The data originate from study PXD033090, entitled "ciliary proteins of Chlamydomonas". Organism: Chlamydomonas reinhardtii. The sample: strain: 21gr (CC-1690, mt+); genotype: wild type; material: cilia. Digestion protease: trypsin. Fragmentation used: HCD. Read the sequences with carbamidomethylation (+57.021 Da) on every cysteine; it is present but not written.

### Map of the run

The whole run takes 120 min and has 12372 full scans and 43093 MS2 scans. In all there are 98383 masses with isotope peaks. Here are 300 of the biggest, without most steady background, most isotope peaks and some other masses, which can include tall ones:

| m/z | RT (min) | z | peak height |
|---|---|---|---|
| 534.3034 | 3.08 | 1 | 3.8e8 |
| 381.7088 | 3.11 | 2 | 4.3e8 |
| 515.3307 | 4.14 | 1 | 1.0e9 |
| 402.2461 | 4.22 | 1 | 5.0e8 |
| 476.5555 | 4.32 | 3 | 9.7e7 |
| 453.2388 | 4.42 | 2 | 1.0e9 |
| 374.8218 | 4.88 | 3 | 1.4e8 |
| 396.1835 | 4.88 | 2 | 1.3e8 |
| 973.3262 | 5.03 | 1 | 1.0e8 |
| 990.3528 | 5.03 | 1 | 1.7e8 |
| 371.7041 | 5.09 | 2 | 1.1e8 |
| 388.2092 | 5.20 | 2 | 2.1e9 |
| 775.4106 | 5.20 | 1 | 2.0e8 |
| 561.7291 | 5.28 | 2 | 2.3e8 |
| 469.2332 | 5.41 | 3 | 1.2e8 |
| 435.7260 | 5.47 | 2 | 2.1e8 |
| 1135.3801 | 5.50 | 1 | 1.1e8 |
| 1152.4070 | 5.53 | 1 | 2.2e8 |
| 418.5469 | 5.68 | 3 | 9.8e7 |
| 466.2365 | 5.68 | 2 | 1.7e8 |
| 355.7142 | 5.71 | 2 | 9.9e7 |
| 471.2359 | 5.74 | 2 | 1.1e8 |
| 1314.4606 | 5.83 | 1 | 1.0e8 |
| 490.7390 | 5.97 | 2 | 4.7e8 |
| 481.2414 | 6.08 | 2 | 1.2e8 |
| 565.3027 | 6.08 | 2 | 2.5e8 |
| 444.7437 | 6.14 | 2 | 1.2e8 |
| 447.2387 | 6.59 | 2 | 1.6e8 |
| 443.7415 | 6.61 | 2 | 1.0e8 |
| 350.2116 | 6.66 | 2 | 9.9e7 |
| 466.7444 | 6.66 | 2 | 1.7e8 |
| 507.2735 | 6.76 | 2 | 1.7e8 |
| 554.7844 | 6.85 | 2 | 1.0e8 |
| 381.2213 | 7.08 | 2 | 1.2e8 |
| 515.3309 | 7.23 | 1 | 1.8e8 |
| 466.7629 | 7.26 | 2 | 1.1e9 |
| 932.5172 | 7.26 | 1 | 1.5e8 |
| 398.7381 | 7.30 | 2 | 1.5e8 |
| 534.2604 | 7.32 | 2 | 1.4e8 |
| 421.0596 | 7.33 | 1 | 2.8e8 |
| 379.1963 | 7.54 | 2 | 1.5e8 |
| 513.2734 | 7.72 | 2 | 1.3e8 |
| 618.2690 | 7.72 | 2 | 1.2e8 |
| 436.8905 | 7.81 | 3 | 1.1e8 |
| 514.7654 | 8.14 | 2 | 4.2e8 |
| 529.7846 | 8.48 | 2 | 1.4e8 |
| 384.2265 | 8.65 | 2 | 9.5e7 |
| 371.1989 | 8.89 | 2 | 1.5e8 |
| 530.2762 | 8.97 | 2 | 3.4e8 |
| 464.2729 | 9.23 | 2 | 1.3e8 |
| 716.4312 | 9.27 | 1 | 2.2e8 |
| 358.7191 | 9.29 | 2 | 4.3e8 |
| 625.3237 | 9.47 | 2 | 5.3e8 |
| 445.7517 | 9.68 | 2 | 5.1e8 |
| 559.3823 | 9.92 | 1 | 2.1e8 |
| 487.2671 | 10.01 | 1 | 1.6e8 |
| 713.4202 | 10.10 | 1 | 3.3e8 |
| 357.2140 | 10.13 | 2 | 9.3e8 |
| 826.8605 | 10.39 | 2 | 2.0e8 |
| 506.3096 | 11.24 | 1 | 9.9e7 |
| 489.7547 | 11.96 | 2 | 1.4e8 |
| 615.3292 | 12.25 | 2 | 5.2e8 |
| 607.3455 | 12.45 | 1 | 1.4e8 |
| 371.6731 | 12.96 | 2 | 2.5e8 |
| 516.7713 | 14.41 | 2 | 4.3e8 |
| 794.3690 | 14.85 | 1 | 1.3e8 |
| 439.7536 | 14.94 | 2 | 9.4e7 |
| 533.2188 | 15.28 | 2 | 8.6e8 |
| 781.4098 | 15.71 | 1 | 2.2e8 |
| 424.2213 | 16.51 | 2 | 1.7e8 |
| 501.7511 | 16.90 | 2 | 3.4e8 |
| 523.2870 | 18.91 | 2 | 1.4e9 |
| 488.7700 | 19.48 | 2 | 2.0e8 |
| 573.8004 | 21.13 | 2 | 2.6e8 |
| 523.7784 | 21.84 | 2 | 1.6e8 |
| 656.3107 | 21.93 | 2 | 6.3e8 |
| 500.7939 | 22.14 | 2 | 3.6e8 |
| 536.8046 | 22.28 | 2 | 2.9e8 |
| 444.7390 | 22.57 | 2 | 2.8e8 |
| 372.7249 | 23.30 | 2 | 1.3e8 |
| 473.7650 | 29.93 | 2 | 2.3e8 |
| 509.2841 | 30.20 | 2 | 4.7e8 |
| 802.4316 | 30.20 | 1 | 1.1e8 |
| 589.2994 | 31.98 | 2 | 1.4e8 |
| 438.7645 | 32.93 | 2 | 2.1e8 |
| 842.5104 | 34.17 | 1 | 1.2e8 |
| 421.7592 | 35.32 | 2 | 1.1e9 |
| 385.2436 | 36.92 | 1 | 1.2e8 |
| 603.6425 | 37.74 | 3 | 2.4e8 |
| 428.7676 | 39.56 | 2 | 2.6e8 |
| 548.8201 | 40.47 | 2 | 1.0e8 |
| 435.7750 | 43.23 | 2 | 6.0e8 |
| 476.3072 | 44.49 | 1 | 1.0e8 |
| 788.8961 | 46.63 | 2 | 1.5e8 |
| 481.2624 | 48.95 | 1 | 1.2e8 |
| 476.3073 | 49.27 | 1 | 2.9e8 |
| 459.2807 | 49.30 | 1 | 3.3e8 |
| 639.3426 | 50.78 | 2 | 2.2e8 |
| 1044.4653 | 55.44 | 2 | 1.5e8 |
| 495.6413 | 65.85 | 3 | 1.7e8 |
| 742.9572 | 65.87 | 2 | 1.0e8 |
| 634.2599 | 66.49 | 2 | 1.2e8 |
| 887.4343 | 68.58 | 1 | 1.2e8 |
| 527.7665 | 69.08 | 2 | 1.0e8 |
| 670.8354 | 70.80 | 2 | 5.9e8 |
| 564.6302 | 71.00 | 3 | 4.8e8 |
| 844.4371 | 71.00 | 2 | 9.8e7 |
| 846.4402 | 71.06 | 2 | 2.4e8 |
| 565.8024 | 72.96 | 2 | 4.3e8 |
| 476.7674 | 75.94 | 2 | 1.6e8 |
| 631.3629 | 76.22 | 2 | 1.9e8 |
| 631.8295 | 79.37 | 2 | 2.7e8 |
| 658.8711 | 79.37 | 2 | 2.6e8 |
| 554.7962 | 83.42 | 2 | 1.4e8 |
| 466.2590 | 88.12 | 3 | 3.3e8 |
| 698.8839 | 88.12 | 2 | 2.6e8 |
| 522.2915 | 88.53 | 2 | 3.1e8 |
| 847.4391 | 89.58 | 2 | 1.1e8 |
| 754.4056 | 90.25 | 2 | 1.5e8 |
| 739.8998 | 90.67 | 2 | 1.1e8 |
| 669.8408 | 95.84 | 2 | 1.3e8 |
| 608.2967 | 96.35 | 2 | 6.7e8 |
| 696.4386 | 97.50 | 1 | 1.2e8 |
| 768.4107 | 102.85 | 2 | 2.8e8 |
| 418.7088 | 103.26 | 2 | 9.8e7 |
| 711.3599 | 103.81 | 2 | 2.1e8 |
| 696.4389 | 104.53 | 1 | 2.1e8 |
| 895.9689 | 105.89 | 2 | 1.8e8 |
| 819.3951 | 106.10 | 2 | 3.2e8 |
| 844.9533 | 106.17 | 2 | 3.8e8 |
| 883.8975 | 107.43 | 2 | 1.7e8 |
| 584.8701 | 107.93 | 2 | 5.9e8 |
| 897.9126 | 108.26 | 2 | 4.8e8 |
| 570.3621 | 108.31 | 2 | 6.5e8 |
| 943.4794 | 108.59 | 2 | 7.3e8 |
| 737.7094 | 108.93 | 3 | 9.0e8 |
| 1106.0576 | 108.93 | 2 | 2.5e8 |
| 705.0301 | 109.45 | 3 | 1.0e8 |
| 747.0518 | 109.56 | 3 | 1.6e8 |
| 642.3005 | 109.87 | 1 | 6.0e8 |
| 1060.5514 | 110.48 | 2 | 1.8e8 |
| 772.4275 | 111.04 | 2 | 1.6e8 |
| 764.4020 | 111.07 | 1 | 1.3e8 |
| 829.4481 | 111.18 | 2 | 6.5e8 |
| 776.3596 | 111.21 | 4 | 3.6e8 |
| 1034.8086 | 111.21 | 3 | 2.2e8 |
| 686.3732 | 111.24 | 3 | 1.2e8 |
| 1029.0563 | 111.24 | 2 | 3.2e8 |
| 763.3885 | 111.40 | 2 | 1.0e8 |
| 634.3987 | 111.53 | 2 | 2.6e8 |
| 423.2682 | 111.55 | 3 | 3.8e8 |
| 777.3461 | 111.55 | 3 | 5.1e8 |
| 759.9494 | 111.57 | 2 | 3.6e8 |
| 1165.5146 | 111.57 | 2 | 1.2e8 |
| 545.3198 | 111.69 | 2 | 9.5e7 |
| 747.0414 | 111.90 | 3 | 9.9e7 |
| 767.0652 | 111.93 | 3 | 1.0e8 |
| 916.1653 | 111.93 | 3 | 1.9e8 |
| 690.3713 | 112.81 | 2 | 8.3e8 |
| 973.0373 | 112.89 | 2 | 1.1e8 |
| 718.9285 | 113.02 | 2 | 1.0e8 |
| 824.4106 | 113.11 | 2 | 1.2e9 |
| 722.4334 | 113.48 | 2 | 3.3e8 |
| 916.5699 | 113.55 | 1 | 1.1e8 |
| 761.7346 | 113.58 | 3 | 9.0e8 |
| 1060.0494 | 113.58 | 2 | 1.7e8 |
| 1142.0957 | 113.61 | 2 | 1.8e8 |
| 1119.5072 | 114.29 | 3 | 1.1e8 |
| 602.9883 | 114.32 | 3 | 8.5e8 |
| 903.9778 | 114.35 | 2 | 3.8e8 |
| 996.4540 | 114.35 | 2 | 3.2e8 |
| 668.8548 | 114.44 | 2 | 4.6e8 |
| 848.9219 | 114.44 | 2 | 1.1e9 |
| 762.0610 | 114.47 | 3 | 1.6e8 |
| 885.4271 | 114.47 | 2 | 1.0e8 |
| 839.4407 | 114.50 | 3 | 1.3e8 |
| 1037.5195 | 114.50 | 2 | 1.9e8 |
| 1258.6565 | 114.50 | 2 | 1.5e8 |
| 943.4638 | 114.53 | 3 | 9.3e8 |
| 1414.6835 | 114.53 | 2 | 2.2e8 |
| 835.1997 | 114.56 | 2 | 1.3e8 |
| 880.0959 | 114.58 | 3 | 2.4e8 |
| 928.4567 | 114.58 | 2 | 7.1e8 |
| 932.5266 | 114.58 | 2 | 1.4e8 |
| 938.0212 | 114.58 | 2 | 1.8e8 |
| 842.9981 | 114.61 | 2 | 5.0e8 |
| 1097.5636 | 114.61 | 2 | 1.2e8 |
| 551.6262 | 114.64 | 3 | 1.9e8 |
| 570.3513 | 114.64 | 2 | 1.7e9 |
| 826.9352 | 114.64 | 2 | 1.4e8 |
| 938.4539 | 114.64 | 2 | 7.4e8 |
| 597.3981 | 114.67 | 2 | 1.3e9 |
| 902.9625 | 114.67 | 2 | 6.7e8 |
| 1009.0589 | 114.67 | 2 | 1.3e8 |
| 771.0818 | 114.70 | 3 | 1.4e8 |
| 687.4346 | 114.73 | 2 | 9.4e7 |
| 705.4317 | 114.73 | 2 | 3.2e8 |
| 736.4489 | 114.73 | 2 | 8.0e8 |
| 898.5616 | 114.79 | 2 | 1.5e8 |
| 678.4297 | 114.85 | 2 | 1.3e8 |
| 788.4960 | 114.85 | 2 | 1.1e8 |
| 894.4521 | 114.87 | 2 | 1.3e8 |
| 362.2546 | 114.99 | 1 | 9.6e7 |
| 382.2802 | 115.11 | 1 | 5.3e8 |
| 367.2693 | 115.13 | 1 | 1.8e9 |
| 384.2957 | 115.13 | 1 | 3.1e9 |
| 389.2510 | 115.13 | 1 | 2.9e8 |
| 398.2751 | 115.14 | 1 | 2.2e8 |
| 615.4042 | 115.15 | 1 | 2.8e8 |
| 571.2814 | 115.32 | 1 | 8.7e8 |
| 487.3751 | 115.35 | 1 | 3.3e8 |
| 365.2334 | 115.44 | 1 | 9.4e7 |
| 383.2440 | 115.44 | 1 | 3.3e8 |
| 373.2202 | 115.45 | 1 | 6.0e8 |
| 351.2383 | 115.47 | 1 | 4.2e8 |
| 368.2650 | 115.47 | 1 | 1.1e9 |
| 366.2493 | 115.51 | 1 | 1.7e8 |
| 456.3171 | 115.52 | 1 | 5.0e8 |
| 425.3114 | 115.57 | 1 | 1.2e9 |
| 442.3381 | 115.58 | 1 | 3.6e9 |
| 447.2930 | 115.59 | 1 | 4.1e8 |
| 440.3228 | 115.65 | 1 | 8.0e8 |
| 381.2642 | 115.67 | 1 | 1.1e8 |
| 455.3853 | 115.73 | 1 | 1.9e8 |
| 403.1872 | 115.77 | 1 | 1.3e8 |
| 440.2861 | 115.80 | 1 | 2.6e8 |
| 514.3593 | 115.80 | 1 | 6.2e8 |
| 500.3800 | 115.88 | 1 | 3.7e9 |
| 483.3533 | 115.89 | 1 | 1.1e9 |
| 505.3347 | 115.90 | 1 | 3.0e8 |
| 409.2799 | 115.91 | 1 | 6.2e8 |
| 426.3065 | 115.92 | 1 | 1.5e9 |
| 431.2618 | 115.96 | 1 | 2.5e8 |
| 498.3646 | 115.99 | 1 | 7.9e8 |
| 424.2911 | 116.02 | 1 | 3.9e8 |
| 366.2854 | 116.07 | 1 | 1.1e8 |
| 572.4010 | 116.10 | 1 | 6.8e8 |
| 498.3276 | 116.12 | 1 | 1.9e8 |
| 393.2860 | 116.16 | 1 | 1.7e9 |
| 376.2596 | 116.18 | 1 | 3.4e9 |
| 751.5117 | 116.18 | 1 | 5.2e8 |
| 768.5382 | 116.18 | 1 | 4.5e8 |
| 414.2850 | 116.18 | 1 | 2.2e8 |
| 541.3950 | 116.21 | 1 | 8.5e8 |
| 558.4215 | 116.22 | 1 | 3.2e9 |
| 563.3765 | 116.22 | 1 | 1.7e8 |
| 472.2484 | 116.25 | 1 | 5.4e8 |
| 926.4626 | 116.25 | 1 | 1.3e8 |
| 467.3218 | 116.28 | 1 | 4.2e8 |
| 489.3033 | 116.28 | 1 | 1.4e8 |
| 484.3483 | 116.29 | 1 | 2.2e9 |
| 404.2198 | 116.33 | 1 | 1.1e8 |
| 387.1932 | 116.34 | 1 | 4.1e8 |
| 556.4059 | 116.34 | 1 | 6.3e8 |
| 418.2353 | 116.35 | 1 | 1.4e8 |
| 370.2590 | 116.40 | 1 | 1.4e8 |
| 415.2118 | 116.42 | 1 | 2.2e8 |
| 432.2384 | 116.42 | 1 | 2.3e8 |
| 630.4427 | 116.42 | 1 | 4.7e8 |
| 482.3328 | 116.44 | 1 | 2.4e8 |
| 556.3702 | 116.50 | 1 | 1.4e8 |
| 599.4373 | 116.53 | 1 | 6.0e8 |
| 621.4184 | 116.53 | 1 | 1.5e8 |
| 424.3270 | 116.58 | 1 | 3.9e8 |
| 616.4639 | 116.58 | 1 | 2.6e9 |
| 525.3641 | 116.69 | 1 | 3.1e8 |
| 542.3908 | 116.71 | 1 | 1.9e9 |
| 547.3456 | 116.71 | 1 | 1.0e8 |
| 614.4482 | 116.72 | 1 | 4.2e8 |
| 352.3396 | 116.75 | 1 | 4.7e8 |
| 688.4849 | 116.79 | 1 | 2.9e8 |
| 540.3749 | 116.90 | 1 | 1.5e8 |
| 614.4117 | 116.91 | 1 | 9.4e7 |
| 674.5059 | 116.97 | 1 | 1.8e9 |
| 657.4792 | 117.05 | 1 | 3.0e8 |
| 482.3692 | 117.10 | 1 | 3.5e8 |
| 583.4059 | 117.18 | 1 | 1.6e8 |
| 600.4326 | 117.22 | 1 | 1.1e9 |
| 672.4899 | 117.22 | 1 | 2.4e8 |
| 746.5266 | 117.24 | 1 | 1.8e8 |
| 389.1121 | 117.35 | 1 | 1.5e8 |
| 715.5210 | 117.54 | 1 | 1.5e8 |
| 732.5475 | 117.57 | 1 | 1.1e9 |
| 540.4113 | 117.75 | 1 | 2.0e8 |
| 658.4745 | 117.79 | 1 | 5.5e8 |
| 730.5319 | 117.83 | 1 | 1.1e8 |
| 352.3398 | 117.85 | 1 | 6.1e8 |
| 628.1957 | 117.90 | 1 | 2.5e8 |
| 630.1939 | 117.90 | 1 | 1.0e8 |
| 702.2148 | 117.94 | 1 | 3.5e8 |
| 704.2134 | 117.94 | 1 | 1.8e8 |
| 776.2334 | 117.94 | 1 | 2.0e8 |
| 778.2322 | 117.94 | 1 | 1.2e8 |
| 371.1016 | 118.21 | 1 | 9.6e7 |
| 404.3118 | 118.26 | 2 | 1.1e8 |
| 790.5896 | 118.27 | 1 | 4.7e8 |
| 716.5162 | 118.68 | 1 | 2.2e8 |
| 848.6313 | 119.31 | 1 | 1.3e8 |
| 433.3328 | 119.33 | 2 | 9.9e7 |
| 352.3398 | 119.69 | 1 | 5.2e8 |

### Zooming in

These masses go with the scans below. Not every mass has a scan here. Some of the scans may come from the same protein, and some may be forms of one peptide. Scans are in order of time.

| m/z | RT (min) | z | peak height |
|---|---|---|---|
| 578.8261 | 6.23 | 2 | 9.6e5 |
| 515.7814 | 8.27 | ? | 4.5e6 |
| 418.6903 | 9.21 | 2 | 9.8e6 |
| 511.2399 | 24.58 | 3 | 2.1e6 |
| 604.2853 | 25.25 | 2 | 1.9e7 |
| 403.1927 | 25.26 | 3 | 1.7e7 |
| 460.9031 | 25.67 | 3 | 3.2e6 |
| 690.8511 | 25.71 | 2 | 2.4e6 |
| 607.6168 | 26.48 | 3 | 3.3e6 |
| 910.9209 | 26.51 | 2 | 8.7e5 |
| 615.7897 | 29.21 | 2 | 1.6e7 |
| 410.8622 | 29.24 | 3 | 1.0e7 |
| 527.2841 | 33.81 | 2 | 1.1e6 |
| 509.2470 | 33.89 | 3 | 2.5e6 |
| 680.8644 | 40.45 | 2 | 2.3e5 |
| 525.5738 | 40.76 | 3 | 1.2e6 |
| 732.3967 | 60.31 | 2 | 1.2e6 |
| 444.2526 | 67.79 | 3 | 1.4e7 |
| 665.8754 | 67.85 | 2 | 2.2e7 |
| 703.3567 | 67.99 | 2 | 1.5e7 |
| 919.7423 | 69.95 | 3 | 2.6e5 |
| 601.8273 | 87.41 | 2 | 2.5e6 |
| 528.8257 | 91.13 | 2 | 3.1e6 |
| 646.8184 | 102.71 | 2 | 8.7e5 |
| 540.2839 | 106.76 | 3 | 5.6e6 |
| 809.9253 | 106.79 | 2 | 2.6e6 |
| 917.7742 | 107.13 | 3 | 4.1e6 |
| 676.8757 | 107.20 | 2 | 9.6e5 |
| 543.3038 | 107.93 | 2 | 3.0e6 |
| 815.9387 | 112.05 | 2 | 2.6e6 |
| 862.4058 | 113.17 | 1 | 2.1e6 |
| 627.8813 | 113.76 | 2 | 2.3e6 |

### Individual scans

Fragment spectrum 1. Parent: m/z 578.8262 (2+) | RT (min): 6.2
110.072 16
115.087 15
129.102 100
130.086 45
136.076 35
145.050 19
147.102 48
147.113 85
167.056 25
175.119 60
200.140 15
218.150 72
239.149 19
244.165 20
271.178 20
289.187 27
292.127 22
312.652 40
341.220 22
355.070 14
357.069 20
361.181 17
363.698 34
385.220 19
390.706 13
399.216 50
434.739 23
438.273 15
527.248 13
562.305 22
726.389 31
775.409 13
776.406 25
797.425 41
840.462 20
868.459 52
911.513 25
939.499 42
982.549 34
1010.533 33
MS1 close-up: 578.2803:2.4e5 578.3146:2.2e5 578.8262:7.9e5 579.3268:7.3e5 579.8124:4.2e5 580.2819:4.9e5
Putative IDs:
1) LRDQAAAAAAAK | almost certain
Protein: Uncharacterized protein (CHLRE_13g603850v5, A0A2K3D1B5)
Interpreted peaks: 129.10 is y1-H2O, 130.09 is y1-NH3, 147.11 is y1, 200.14 is y2-H2O, 218.15 is y2, 271.18 is y3-H2O, 289.19 is y3, 363.70 is b7++, 385.22 is b3, 390.71 is b8-NH3++, 399.22 is b8++, 434.74 is b9++, 726.39 is b7, 797.43 is b8, 840.46 is a9, 868.46 is b9, 939.50 is b10, 982.55 is a11, 1010.53 is b11

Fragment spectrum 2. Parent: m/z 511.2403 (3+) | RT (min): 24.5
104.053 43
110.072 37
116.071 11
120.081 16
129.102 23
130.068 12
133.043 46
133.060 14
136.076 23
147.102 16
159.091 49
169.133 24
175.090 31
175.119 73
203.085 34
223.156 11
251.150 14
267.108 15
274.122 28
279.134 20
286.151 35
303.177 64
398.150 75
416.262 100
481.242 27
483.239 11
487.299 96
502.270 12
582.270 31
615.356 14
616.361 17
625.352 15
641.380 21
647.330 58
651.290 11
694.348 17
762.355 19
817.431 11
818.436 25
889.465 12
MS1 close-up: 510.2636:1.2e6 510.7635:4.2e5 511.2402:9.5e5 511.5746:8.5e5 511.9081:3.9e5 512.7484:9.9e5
Putative IDs:
1) MEHIASTDCALQR | almost certain
Protein: Uncharacterized protein (CHLRE_12g509100v5, A8IKF1)
Interpreted peaks: 104.05 is immonium M, 110.07 is immonium H, 133.04 is immonium C(cam), 175.12 is y1, 223.16 is internal HI-CO, 251.15 is internal HI, 267.11 is internal EH, 286.15 is y2-NH3, 303.18 is y2, 398.15 is b3, 416.26 is y3, 487.30 is y4, 582.27 is b5, 647.33 is y5, 651.29 is b6-H2O, 762.36 is y6
Likely also present: MAAMLQAQR, 2+, precursor 510.26. Ions: 203.09 is b2, 274.12 is b3, 502.27 is y4, 615.36 is y5, 817.43 is y7

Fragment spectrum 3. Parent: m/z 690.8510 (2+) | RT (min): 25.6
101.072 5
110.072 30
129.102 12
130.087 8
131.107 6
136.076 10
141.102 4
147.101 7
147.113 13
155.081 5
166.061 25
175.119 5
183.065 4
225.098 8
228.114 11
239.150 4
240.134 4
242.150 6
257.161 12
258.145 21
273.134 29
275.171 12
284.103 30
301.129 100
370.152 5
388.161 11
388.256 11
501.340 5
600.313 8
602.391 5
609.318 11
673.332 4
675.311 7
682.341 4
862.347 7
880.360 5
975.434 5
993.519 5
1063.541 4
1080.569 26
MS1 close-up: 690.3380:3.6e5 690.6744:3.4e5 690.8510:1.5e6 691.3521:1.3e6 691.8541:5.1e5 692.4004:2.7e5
Putative IDs:
1) YHSGGGGYTLLQK | almost certain
Protein: Uncharacterized protein (CHLRE_12g509100v5, A8IKF1)
Interpreted peaks: 101.07 is immonium Q, 110.07 is immonium H, 129.10 is y1-H2O, 130.09 is y1-NH3, 136.08 is immonium Y, 147.11 is y1, 225.10 is internal HS, 242.15 is internal LQ, 257.16 is y2-H2O, 258.15 is y2-NH3, 273.13 is a2, 275.17 is y2, 301.13 is b2, 370.15 is b3-H2O, 388.16 is b3, 388.26 is y3, 501.34 is y4, 600.31 is y12-H2O++, 602.39 is y5, 609.32 is y12++, 682.34 is p-NH3++, 862.35 is b9-H2O, 880.36 is b9, 975.43 is b10-H2O, 1063.54 is y11-NH3, 1080.57 is y11

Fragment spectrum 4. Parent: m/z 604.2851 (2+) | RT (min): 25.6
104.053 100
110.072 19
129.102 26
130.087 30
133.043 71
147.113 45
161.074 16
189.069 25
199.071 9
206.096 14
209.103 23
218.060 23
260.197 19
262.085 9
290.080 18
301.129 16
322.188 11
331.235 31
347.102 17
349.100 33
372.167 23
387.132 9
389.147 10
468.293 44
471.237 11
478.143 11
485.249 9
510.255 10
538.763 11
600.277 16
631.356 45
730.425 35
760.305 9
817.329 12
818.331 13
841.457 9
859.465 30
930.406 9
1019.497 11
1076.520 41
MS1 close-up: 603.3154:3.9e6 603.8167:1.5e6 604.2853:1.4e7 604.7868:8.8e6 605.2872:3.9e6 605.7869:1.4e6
Putative IDs:
1) MGCEVYHALK | almost certain
Protein: phosphopyruvate hydratase (CHLRE_12g513200v5, A8JH98)
Interpreted peaks: 104.05 is immonium M, 110.07 is immonium H, 129.10 is y1-H2O, 130.09 is y1-NH3, 133.04 is immonium C(cam), 147.11 is y1, 161.07 is a2, 189.07 is b2, 209.10 is internal HA, 218.06 is internal GC, 260.20 is y2, 262.09 is internal CE-CO, 290.08 is internal CE, 301.13 is internal YH, 322.19 is internal HAL, 331.24 is y3, 347.10 is internal GCE, 349.10 is b3, 372.17 is internal YHA, 389.15 is internal CEV, 468.29 is y4, 471.24 is internal VYHA, 478.14 is b4, 485.25 is internal YHAL, 510.26 is y8++, 538.76 is y9++, 631.36 is y5, 730.43 is y6, 841.46 is y7-H2O, 859.47 is y7, 1019.50 is y8, 1076.52 is y9

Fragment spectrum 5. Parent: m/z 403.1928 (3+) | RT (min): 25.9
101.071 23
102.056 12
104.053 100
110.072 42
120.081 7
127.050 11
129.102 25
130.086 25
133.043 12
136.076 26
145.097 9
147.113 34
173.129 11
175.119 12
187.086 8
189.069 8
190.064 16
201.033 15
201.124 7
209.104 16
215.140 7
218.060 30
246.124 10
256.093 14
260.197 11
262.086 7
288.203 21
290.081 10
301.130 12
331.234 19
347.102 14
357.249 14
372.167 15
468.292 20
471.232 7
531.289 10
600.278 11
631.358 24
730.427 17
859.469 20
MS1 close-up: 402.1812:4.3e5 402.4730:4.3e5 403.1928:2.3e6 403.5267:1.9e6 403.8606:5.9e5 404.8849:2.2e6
The same neutral mass as scan 4, in a different charge state and at about the same time. The peaks in common include that scan's b2, y1, y2, y3, y4, y5, y6 and y7.
Putative IDs:
1) MGCEVYHALK | almost certain
Protein: phosphopyruvate hydratase (CHLRE_12g513200v5, A8JH98)
Interpreted peaks: 102.06 is immonium E, 104.05 is immonium M, 110.07 is immonium H, 129.10 is y1-H2O, 130.09 is y1-NH3, 133.04 is immonium C(cam), 136.08 is immonium Y, 147.11 is y1, 189.07 is b2, 190.06 is internal GC-CO, 209.10 is internal HA, 218.06 is internal GC, 260.20 is y2, 262.09 is internal CE-CO, 290.08 is internal CE, 301.13 is internal YH, 331.23 is y3, 347.10 is internal GCE, 372.17 is internal YHA, 468.29 is y4, 471.23 is internal VYHA, 631.36 is y5, 730.43 is y6, 859.47 is y7

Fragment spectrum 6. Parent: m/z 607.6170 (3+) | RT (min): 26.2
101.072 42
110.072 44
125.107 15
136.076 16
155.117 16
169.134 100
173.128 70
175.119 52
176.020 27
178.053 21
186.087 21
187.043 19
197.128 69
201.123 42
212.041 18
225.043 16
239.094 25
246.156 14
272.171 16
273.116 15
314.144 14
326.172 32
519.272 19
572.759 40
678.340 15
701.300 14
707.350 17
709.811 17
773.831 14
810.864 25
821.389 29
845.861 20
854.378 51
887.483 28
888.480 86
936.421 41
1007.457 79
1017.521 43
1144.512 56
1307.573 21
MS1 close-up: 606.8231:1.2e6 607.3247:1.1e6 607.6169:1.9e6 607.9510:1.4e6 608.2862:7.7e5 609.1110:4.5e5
Putative IDs:
1) LSGQQYHADNTSSWAR | almost certain
Protein: Inner arm dynein light chain (TCTEX2B, Q6IET4)
Interpreted peaks: 101.07 is immonium Q, 110.07 is immonium H, 136.08 is immonium Y, 173.13 is a2, 175.12 is y1, 186.09 is internal GQ, 201.12 is b2, 246.16 is y2, 314.14 is internal GQQ, 519.27 is y4, 572.76 is y10++, 707.35 is y6, 709.81 is y12-NH3++, 773.83 is y13-NH3++, 810.86 is y14++, 821.39 is y7, 845.86 is y15-NH3++, 854.38 is y15++, 936.42 is y8, 1007.46 is y9, 1144.51 is y10, 1307.57 is y11

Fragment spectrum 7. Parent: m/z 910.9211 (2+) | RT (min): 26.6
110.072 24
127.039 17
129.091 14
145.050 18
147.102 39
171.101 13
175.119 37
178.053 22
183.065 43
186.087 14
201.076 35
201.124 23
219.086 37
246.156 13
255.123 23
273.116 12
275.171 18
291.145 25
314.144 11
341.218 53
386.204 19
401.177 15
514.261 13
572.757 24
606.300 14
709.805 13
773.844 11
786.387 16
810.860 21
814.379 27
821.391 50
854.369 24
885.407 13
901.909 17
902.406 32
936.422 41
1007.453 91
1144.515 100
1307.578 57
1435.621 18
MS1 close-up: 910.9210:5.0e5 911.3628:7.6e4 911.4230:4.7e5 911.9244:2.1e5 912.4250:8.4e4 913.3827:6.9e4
The same neutral mass as scan 6, at another charge and at about the same time. Recurring here: that scan's y7, y8, y9, y10, y10++, y11, y14++ and y15++.
Putative IDs:
1) LSGQQYHADNTSSWAR | almost certain
Protein: Inner arm dynein light chain (TCTEX2B, Q6IET4)
Interpreted peaks: 110.07 is immonium H, 175.12 is y1, 186.09 is internal GQ, 201.12 is b2, 246.16 is y2, 273.12 is internal SGQ, 314.14 is internal GQQ, 386.20 is b4, 401.18 is internal SGQQ, 514.26 is b5, 572.76 is y10++, 606.30 is y5, 709.81 is y12-NH3++, 773.84 is y13-NH3++, 786.39 is a7, 810.86 is y14++, 814.38 is b7, 821.39 is y7, 854.37 is y15++, 885.41 is b8, 901.91 is p-H2O++, 902.41 is p-NH3++, 936.42 is y8, 1007.45 is y9, 1144.52 is y10, 1307.58 is y11, 1435.62 is y12

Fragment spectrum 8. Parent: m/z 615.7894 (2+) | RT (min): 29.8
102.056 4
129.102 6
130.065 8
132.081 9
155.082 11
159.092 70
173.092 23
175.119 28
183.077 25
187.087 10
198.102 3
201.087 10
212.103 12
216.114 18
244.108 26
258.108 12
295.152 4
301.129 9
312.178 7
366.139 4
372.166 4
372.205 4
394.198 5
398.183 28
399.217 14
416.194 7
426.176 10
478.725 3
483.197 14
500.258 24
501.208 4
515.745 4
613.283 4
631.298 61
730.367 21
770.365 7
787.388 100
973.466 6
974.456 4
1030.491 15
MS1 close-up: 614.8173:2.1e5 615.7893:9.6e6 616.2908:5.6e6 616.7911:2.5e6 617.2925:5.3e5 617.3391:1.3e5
Putative IDs:
1) EAGWGVMTSHR | almost certain
Protein: phosphopyruvate hydratase (CHLRE_12g513200v5, A8JH98)
Interpreted peaks: 102.06 is a1, 159.09 is immonium W, 173.09 is a2, 175.12 is y1, 183.08 is b2-H2O, 201.09 is b2, 216.11 is internal GW-CO, 244.11 is internal GW, 258.11 is b3, 295.15 is y2-NH3, 301.13 is internal GWG, 312.18 is y2, 372.17 is internal AGWG, 394.20 is y7++, 426.18 is b4-H2O, 478.73 is y8-NH3++, 483.20 is b5-H2O, 500.26 is y4, 501.21 is b5, 515.75 is y9++, 613.28 is y5-H2O, 631.30 is y5, 730.37 is y6, 770.37 is y7-NH3, 787.39 is y7, 973.47 is y8, 1030.49 is y9

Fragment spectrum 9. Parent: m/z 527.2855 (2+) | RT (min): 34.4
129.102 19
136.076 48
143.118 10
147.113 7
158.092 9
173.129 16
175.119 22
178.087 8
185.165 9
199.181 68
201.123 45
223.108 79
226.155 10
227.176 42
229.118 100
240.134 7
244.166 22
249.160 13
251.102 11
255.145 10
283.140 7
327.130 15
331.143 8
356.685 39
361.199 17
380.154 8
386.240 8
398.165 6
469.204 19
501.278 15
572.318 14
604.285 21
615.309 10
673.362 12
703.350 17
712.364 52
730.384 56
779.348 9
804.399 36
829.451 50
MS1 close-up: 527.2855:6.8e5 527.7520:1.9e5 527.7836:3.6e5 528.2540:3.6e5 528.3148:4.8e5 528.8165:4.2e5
Putative IDs:
1) VELPGGDAAPK | almost certain
Protein: 5'-nucleotidase (CHLRE_03g180600v5, A0A2K3DXR8)
Interpreted peaks: 129.10 is y1-H2O, 147.11 is y1, 201.12 is a2, 226.16 is y2-H2O, 229.12 is b2, 240.13 is internal AAP, 244.17 is y2, 327.13 is internal PGGD, 356.69 is y8++, 386.24 is y4, 398.17 is internal PGGDA, 469.20 is internal PGGDAA, 615.31 is y7, 712.36 is y8

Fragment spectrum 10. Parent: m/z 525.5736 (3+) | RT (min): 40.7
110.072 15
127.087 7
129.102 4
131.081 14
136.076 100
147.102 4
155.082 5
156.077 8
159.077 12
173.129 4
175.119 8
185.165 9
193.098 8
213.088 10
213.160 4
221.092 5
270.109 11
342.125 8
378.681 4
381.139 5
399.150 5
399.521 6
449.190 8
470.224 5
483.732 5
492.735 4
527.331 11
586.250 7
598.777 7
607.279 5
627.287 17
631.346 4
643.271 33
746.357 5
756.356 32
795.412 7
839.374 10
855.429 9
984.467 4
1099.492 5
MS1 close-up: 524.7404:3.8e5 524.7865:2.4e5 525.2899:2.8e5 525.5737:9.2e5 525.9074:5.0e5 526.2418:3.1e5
Putative IDs: not identified

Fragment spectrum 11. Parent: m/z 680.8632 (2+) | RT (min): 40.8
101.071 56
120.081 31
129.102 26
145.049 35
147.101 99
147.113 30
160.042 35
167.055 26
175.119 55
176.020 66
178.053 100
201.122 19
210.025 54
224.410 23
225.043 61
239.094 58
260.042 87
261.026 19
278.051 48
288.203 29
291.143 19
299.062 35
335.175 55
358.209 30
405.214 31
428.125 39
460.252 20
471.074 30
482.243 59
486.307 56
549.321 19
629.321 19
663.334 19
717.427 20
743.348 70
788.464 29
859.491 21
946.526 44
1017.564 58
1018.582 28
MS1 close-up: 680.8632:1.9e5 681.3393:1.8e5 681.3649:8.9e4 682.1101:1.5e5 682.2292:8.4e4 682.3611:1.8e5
Putative IDs:
1) NTQASAATSQLLR | almost certain
Protein: Uncharacterized protein (CHLRE_05g239600v5, A0A2K3DT41)
Interpreted peaks: 101.07 is immonium Q, 175.12 is y1, 288.20 is y2, 717.43 is y6, 788.46 is y7, 859.49 is y8, 946.53 is y9, 1017.56 is y10

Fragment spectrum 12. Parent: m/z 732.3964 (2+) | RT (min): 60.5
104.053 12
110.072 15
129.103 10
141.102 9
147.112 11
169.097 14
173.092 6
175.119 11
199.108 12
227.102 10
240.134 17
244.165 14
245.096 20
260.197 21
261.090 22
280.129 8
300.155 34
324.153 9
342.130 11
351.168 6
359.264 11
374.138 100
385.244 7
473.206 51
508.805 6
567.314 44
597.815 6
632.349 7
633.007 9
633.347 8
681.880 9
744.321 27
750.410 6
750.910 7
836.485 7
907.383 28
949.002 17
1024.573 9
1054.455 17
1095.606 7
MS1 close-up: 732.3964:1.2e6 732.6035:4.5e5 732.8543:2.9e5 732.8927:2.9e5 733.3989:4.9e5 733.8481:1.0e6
Putative IDs:
1) EAPAASTGVLPPEPK | highly likely
Protein: 5'-nucleotidase (CHLRE_03g180600v5, A0A2K3DXR8)
Interpreted peaks: 129.10 is y1-H2O, 147.11 is y1, 173.09 is a2, 244.17 is y2, 280.13 is b3-H2O, 351.17 is b4-H2O, 567.31 is y5, 632.35 is y13++, 836.49 is y8, 1024.57 is y10, 1095.61 is y11

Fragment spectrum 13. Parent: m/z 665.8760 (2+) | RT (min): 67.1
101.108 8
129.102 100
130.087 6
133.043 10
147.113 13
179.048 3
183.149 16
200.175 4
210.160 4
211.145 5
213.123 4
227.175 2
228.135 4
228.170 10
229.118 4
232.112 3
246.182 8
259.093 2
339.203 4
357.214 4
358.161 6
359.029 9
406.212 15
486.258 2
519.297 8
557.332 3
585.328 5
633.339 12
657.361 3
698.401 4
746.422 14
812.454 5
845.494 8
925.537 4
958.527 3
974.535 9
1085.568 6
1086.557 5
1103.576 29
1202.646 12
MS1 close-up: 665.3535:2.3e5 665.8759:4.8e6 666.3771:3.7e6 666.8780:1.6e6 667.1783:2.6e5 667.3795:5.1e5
Putative IDs:
1) KVEEVLNLCVK | almost certain
Protein: phosphopyruvate hydratase (CHLRE_12g513200v5, A8JH98)
Interpreted peaks: 101.11 is a1, 129.10 is y1-H2O, 130.09 is y1-NH3, 133.04 is immonium C(cam), 147.11 is y1, 200.18 is a2, 210.16 is b2-H2O, 211.15 is b2-NH3, 228.14 is internal LN, 228.17 is b2, 229.12 is internal VE, 246.18 is y2, 259.09 is internal EE, 339.20 is b3-H2O, 357.21 is b3, 358.16 is internal VEE, 406.21 is y3, 486.26 is b4, 519.30 is y4, 557.33 is a5, 585.33 is b5, 633.34 is y5, 657.36 is p-NH3++, 746.42 is y6, 812.45 is b7, 845.49 is y7, 925.54 is b8, 974.54 is y8, 1085.57 is b9, 1086.56 is y9-NH3, 1103.58 is y9, 1202.65 is y10

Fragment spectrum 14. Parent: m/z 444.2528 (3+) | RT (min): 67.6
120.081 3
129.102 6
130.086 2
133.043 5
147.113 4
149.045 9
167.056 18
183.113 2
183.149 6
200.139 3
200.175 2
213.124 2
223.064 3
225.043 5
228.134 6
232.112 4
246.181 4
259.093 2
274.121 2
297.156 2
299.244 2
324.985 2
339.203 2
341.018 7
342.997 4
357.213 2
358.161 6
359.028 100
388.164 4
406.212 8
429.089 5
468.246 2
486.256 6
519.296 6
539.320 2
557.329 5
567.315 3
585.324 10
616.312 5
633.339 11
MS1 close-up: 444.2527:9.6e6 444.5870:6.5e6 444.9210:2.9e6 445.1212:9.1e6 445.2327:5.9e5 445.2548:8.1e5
Same neutral mass as scan 13, at another charge and at about the same time. The peaks in common include that scan's b3, b4, b5, y1, y2, y3, y4 and y5.
Putative IDs:
1) KVEEVLNLCVK | almost certain
Protein: phosphopyruvate hydratase (CHLRE_12g513200v5, A8JH98)
Interpreted peaks: 129.10 is y1-H2O, 130.09 is y1-NH3, 133.04 is immonium C(cam), 147.11 is y1, 200.18 is a2, 246.18 is y2, 339.20 is b3-H2O, 357.21 is b3, 358.16 is internal VEE, 388.16 is internal NLC, 406.21 is y3, 468.25 is b4-H2O, 486.26 is b4, 519.30 is y4, 557.33 is a5, 567.32 is b5-H2O, 585.32 is b5, 616.31 is y5-NH3, 633.34 is y5

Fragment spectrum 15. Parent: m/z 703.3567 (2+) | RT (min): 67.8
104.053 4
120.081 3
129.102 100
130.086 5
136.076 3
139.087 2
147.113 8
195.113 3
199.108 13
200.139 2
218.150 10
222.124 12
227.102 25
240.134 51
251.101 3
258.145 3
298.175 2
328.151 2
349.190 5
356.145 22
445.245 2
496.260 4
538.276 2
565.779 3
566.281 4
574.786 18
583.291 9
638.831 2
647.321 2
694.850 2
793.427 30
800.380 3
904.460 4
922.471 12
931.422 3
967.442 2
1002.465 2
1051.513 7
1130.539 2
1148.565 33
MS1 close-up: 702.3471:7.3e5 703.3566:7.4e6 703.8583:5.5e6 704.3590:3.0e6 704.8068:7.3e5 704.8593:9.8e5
Putative IDs:
1) EKPEEPLSFMAK | almost certain
Protein: phosphopyruvate hydratase (CHLRE_12g513200v5, A8JH98)
Interpreted peaks: 104.05 is immonium M, 120.08 is immonium F, 129.10 is y1-H2O, 130.09 is y1-NH3, 147.11 is y1, 199.11 is internal PE-CO, 200.14 is y2-H2O, 218.15 is y2, 227.10 is internal PE, 240.13 is b2-H2O, 258.15 is b2, 298.18 is internal PLS, 349.19 is y3, 356.15 is internal PEE, 445.25 is internal PLSF, 496.26 is y4, 565.78 is y10-H2O++, 566.28 is internal PEEPL, 574.79 is y10++, 583.29 is y5, 638.83 is y11++, 647.32 is internal PLSFMA, 793.43 is y7, 904.46 is y8-H2O, 922.47 is y8, 1051.51 is y9, 1148.57 is y10

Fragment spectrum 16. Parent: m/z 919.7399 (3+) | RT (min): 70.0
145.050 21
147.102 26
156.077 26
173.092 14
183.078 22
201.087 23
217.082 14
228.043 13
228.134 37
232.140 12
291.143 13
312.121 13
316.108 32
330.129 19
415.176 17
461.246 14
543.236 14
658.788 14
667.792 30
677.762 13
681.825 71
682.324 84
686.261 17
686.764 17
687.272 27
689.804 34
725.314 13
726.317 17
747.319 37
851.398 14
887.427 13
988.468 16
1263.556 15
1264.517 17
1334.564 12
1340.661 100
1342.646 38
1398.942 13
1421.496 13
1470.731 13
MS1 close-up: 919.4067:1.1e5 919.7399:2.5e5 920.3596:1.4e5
Putative IDs: no peptide assigned

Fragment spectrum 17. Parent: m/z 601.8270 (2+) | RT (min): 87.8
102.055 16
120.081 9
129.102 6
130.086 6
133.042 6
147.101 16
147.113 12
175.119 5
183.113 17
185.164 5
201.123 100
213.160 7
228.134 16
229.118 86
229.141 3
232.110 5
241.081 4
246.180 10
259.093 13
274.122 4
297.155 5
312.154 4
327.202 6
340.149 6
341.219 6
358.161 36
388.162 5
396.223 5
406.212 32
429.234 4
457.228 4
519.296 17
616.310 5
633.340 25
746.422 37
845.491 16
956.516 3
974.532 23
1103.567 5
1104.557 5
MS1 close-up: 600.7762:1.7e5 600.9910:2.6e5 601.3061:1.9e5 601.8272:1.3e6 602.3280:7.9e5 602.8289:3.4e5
Relative to scan 14, this peptide measures about 128.10 Da lighter. Shared peaks include that scan's y1, y2, y3, y4 and y5. Shifted by that mass: scan 14's b3 to 229.12 (b2 here), b4 to 358.16 (b3 here), b5 to 457.23 (b4 here).
Putative IDs:
1) VEEVLNLCVK | almost certain
Protein: phosphopyruvate hydratase (CHLRE_12g513200v5, A8JH98)
Interpreted peaks: 102.06 is immonium E, 129.10 is y1-H2O, 130.09 is y1-NH3, 133.04 is immonium C(cam), 147.11 is y1, 185.16 is internal VL-CO, 201.12 is a2, 213.16 is internal VL, 228.13 is internal LN, 229.12 is b2, 241.08 is internal EE-H2O, 246.18 is y2, 259.09 is internal EE, 274.12 is internal LC, 327.20 is internal VLN, 340.15 is b3-H2O, 341.22 is internal LNL, 358.16 is b3, 388.16 is internal NLC, 406.21 is y3, 429.23 is a4, 457.23 is b4, 519.30 is y4, 616.31 is y5-NH3, 633.34 is y5, 746.42 is y6, 845.49 is y7, 956.52 is y8-H2O, 974.53 is y8, 1103.57 is y9

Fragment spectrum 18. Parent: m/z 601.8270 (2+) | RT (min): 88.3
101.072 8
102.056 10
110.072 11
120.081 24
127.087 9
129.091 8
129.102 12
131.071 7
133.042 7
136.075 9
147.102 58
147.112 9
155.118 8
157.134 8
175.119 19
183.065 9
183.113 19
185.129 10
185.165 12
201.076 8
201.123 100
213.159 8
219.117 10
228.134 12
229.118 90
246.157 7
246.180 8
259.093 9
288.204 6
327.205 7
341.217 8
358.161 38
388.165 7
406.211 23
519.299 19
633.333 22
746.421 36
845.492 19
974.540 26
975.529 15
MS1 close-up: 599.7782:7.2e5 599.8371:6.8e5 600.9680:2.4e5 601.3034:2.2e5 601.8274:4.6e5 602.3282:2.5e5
Same precursor as scan 17. The peaks in common include that scan's y1, y2, y3, y4, y5, y6, y7 and y8.
Putative IDs:
1) VEEVLNLCVK | almost certain
Protein: phosphopyruvate hydratase (CHLRE_12g513200v5, A8JH98)
Interpreted peaks: 102.06 is immonium E, 129.10 is y1-H2O, 133.04 is immonium C(cam), 147.11 is y1, 185.17 is internal VL-CO, 201.12 is a2, 213.16 is internal VL, 228.13 is internal LN, 229.12 is b2, 246.18 is y2, 259.09 is internal EE, 341.22 is internal LNL, 358.16 is b3, 388.17 is internal NLC, 406.21 is y3, 519.30 is y4, 633.33 is y5, 746.42 is y6, 845.49 is y7, 974.54 is y8

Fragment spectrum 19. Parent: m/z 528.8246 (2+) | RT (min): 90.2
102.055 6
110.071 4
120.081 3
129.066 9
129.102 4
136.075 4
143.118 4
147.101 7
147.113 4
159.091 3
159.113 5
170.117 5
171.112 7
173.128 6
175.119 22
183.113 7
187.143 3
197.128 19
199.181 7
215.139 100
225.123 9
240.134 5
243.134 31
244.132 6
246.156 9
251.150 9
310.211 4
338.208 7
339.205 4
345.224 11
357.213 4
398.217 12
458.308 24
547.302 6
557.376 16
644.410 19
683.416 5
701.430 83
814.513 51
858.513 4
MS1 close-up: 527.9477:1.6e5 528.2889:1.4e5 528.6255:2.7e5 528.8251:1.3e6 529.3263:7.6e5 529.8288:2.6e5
Putative IDs:
1) EIIGSVLVAR | almost certain
Protein: Inner arm dynein light chain (TCTEX2B, Q6IET4)
Interpreted peaks: 102.06 is a1, 143.12 is internal IG-CO, 171.11 is internal IG, 175.12 is y1, 215.14 is a2, 225.12 is b2-H2O, 243.13 is b2, 246.16 is y2, 338.21 is b3-H2O, 345.22 is y3, 357.21 is internal IGSV, 458.31 is y4, 557.38 is y5, 644.41 is y6, 683.42 is y7-H2O, 701.43 is y7, 814.51 is y8

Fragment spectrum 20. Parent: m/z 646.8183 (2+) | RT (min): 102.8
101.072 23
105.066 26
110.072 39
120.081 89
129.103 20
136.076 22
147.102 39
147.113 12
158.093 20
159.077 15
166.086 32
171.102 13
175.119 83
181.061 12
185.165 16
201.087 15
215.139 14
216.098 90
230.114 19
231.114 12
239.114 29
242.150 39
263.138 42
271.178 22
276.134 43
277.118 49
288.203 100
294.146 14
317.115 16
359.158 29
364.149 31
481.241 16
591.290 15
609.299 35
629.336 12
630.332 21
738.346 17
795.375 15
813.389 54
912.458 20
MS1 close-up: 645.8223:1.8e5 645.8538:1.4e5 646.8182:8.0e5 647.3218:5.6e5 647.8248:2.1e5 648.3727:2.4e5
Putative IDs:
1) HTLEQFGVSQF | almost certain
Protein: Uncharacterized protein (CHLRE_12g509100v5, A8IKF1)
Interpreted peaks: 101.07 is immonium Q, 110.07 is immonium H, 120.08 is immonium F, 166.09 is y1, 239.11 is b2, 276.13 is y2-H2O, 277.12 is y2-NH3, 294.15 is y2, 364.15 is y3-NH3, 481.24 is b4, 591.29 is b5-H2O, 609.30 is b5, 795.38 is b7-H2O, 813.39 is b7, 912.46 is b8

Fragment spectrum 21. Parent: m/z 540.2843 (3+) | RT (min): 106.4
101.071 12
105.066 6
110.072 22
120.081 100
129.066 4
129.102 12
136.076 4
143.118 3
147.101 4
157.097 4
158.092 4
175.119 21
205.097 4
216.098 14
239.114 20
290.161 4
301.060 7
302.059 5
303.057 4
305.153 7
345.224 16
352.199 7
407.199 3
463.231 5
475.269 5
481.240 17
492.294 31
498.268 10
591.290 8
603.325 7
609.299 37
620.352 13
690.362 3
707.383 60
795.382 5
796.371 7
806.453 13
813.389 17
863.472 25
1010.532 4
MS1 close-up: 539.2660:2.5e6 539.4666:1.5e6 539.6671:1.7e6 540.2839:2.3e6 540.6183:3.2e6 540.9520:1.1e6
Compared with scan 20, the neutral mass is about 326.21 Da heavier. Recurring here: that scan's b2, b4, b5 and b7. Moved by the same mass: scan 20's y1 to 492.29 (y4 here), y2 to 620.35 (y5 here).
Putative IDs:
1) HTLEQFGVSQFGIR | almost certain
Protein: Uncharacterized protein (CHLRE_12g509100v5, A8IKF1)
Interpreted peaks: 101.07 is immonium Q, 110.07 is immonium H, 120.08 is immonium F, 129.10 is internal GV-CO, 157.10 is internal GV, 158.09 is y1-NH3, 175.12 is y1, 205.10 is internal FG, 216.10 is internal SQ, 239.11 is b2, 305.15 is b5++, 345.22 is y3, 352.20 is b3, 407.20 is b7++, 463.23 is b4-H2O, 475.27 is y4-NH3, 481.24 is b4, 492.29 is y4, 591.29 is b5-H2O, 603.33 is y5-NH3, 609.30 is b5, 620.35 is y5, 690.36 is y6-NH3, 707.38 is y6, 795.38 is b7-H2O, 806.45 is y7, 813.39 is b7, 863.47 is y8

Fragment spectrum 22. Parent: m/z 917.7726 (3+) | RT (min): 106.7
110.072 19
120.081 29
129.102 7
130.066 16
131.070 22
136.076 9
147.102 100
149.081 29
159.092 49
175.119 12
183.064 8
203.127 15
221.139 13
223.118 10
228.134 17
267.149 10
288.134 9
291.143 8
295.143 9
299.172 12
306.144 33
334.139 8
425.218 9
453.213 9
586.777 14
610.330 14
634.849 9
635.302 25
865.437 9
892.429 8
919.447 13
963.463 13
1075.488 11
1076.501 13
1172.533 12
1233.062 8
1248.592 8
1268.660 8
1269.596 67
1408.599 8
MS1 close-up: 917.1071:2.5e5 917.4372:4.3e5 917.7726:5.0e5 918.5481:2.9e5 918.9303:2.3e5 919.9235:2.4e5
Putative IDs: none found

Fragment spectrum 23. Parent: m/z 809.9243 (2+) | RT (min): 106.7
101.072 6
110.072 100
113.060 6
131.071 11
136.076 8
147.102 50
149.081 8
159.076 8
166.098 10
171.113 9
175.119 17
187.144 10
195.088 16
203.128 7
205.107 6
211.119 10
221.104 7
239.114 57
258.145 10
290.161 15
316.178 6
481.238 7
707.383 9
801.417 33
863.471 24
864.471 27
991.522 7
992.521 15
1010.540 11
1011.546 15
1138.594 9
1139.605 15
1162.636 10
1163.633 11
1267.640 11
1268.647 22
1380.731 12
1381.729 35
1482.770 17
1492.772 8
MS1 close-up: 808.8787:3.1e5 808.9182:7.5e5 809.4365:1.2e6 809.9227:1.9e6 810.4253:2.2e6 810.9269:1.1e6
Same neutral mass as scan 21, at another charge and at about the same time. The peaks in common include scan 21's b2, b4, y1, y6 and y8.
Putative IDs:
1) HTLEQFGVSQFGIR | almost certain
Protein: Uncharacterized protein (CHLRE_12g509100v5, A8IKF1)
Interpreted peaks: 101.07 is immonium Q, 110.07 is immonium H, 171.11 is internal GI, 175.12 is y1, 211.12 is a2, 221.10 is b2-H2O, 239.11 is b2, 481.24 is b4, 707.38 is y6, 801.42 is p-NH3++, 863.47 is y8, 992.52 is y9-H2O, 1010.54 is y9, 1138.59 is y10, 1267.64 is y11, 1380.73 is y12

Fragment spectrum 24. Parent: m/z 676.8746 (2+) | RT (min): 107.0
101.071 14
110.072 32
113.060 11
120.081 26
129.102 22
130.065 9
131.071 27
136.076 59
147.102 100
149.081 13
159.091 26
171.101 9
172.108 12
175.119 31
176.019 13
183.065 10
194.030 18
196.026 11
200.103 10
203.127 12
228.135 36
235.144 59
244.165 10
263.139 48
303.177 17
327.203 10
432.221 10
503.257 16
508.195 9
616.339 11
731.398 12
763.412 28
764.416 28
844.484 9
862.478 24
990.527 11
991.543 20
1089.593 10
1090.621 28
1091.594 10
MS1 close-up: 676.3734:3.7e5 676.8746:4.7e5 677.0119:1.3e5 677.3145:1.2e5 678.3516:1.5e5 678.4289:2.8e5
Putative IDs:
1) YVVQVFIAEQR selected as M+1 | almost certain
Protein: Inner arm dynein light chain (TCTEX2B, Q6IET4)
Interpreted peaks: 101.07 is immonium Q, 120.08 is immonium F, 136.08 is immonium Y, 175.12 is y1, 228.14 is internal VQ, 235.14 is a2, 263.14 is b2, 303.18 is y2, 327.20 is internal VVQ, 432.22 is y3, 503.26 is y4, 616.34 is y5, 763.41 is y6, 764.42 is y6 13C, 862.48 is y7, 990.53 is y8

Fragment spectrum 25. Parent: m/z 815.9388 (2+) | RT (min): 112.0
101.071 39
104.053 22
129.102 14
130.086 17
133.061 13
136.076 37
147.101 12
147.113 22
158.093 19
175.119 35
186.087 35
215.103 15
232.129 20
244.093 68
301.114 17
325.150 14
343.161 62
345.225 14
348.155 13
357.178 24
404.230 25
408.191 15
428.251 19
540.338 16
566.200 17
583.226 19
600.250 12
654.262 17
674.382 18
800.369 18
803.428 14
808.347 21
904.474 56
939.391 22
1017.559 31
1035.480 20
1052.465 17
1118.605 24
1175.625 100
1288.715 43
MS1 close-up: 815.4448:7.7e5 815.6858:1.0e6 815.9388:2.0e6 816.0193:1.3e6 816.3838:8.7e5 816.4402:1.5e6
Putative IDs:
1) VN[Deamidated]QIGTITESIEAVR | almost certain
Protein: phosphopyruvate hydratase (CHLRE_12g513200v5, A8JH98)
Interpreted peaks: 101.07 is immonium Q, 158.09 is y1-NH3, 175.12 is y1, 215.10 is b2, 244.09 is internal N[Deamidated]Q, 325.15 is b3-H2O, 343.16 is b3, 345.23 is y3, 357.18 is internal N[Deamidated]QI, 674.38 is y6, 803.43 is y7, 904.47 is y8, 1017.56 is y9, 1118.61 is y10, 1175.63 is y11, 1288.72 is y12

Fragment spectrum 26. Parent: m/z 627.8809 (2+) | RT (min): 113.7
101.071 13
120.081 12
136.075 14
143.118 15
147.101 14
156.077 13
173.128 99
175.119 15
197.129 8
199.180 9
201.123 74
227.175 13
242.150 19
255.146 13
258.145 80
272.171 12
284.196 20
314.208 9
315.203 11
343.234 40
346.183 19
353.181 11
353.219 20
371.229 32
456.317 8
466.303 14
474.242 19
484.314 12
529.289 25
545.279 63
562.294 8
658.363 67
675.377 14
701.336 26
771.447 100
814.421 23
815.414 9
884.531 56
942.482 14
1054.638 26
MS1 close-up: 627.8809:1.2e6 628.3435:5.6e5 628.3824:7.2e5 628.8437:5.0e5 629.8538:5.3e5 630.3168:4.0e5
Putative IDs:
1) LLSGLGIANQLR | more likely than not
2) LLSGLIGANQLR | less likely
These differ by one swap of neighbours.
Protein: Glycosyl transferase CAP10 domain-containing protein (CHLRE_07g346317v5, A0A2K3DL10), if the peptide is right
Interpreted peaks (top candidate): 101.07 is immonium Q, 175.12 is y1, 199.18 is a2, 227.18 is b2, 242.15 is internal GIA, 258.15 is internal LSG, 284.20 is internal LGI, 314.21 is b3, 343.23 is a4, 353.22 is b4-H2O, 371.23 is b4, 456.32 is a5, 466.30 is b5-H2O, 484.31 is b5, 771.45 is y7, 884.53 is y8
Likely also present: SLLQLGDAWPR, 2+, precursor 628.34. Ions: 201.12 is b2, 272.17 is y2, 529.29 is y4, 701.34 is y6, 814.42 is y7, 942.48 is y8

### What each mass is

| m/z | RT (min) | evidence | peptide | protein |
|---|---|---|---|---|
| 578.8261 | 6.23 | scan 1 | LRDQAAAAAAAK | Uncharacterized protein (A0A2K3D1B5) |
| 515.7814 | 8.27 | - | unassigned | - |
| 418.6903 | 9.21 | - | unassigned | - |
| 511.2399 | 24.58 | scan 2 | MEHIASTDCALQR | Uncharacterized protein (A8IKF1) |
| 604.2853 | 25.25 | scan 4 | MGCEVYHALK | phosphopyruvate hydratase (A8JH98) |
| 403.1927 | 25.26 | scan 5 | MGCEVYHALK | phosphopyruvate hydratase (A8JH98) |
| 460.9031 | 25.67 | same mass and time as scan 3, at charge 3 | YHSGGGGYTLLQK | Uncharacterized protein (A8IKF1) |
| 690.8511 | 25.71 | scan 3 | YHSGGGGYTLLQK | Uncharacterized protein (A8IKF1) |
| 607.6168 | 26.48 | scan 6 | LSGQQYHADNTSSWAR | TCTEX2B |
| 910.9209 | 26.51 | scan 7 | LSGQQYHADNTSSWAR | TCTEX2B |
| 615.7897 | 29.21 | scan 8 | EAGWGVMTSHR | phosphopyruvate hydratase (A8JH98) |
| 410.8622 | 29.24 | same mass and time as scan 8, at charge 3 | EAGWGVMTSHR | phosphopyruvate hydratase (A8JH98) |
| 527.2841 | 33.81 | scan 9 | VELPGGDAAPK | 5'-nucleotidase (A0A2K3DXR8) |
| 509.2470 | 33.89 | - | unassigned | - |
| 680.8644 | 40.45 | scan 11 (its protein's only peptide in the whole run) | NTQASAATSQLLR | Uncharacterized protein (A0A2K3DT41) (rests on one peptide) |
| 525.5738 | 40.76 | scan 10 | unassigned | - |
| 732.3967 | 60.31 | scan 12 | EAPAASTGVLPPEPK | 5'-nucleotidase (A0A2K3DXR8) |
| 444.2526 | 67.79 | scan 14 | KVEEVLNLCVK | phosphopyruvate hydratase (A8JH98) |
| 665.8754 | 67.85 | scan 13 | KVEEVLNLCVK | phosphopyruvate hydratase (A8JH98) |
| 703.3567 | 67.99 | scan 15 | EKPEEPLSFMAK | phosphopyruvate hydratase (A8JH98) |
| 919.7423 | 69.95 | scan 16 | unassigned | - |
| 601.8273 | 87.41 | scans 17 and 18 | VEEVLNLCVK | phosphopyruvate hydratase (A8JH98) |
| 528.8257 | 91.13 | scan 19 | EIIGSVLVAR | TCTEX2B |
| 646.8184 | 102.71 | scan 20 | HTLEQFGVSQF | Uncharacterized protein (A8IKF1) |
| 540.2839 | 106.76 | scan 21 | HTLEQFGVSQFGIR | Uncharacterized protein (A8IKF1) |
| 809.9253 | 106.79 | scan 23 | HTLEQFGVSQFGIR | Uncharacterized protein (A8IKF1) |
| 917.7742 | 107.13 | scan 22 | unassigned | - |
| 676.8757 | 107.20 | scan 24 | YVVQVFIAEQR selected as M+1 | TCTEX2B |
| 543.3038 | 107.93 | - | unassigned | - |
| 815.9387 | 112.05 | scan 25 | VN[Deamidated]QIGTITESIEAVR | phosphopyruvate hydratase (A8JH98) |
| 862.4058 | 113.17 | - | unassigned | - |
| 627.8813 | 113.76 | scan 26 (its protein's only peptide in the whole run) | LLSGLGIANQLR (uncertain) | Glycosyl transferase CAP10 domain-containing protein (A0A2K3DL10), if the peptide is right (rests on one peptide) |

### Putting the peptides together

- Scans 2, 3, 20, 21 and 23: 4 peptides of Uncharacterized protein (CHLRE_12g509100v5, A8IKF1). These scans cover residues 59-71, 116-128 and 137-150 of its 159 residues.
- Scans 4, 5, 8, 13, 14, 15, 17, 18 and 25: 6 peptides of phosphopyruvate hydratase (CHLRE_12g513200v5, A8JH98). These scans cover residues 15-37, 226-235, 388-402 and 406-416 of its 477 residues.
- Scans 6, 7, 19 and 24: 3 peptides of Inner arm dynein light chain (TCTEX2B, Q6IET4). These scans cover residues 24-49 and 69-79 of its 120 residues.
- Scans 9 and 12: 2 peptides of 5'-nucleotidase (CHLRE_03g180600v5, A0A2K3DXR8). These scans cover residues 8-22 and 294-304 of its 703 residues.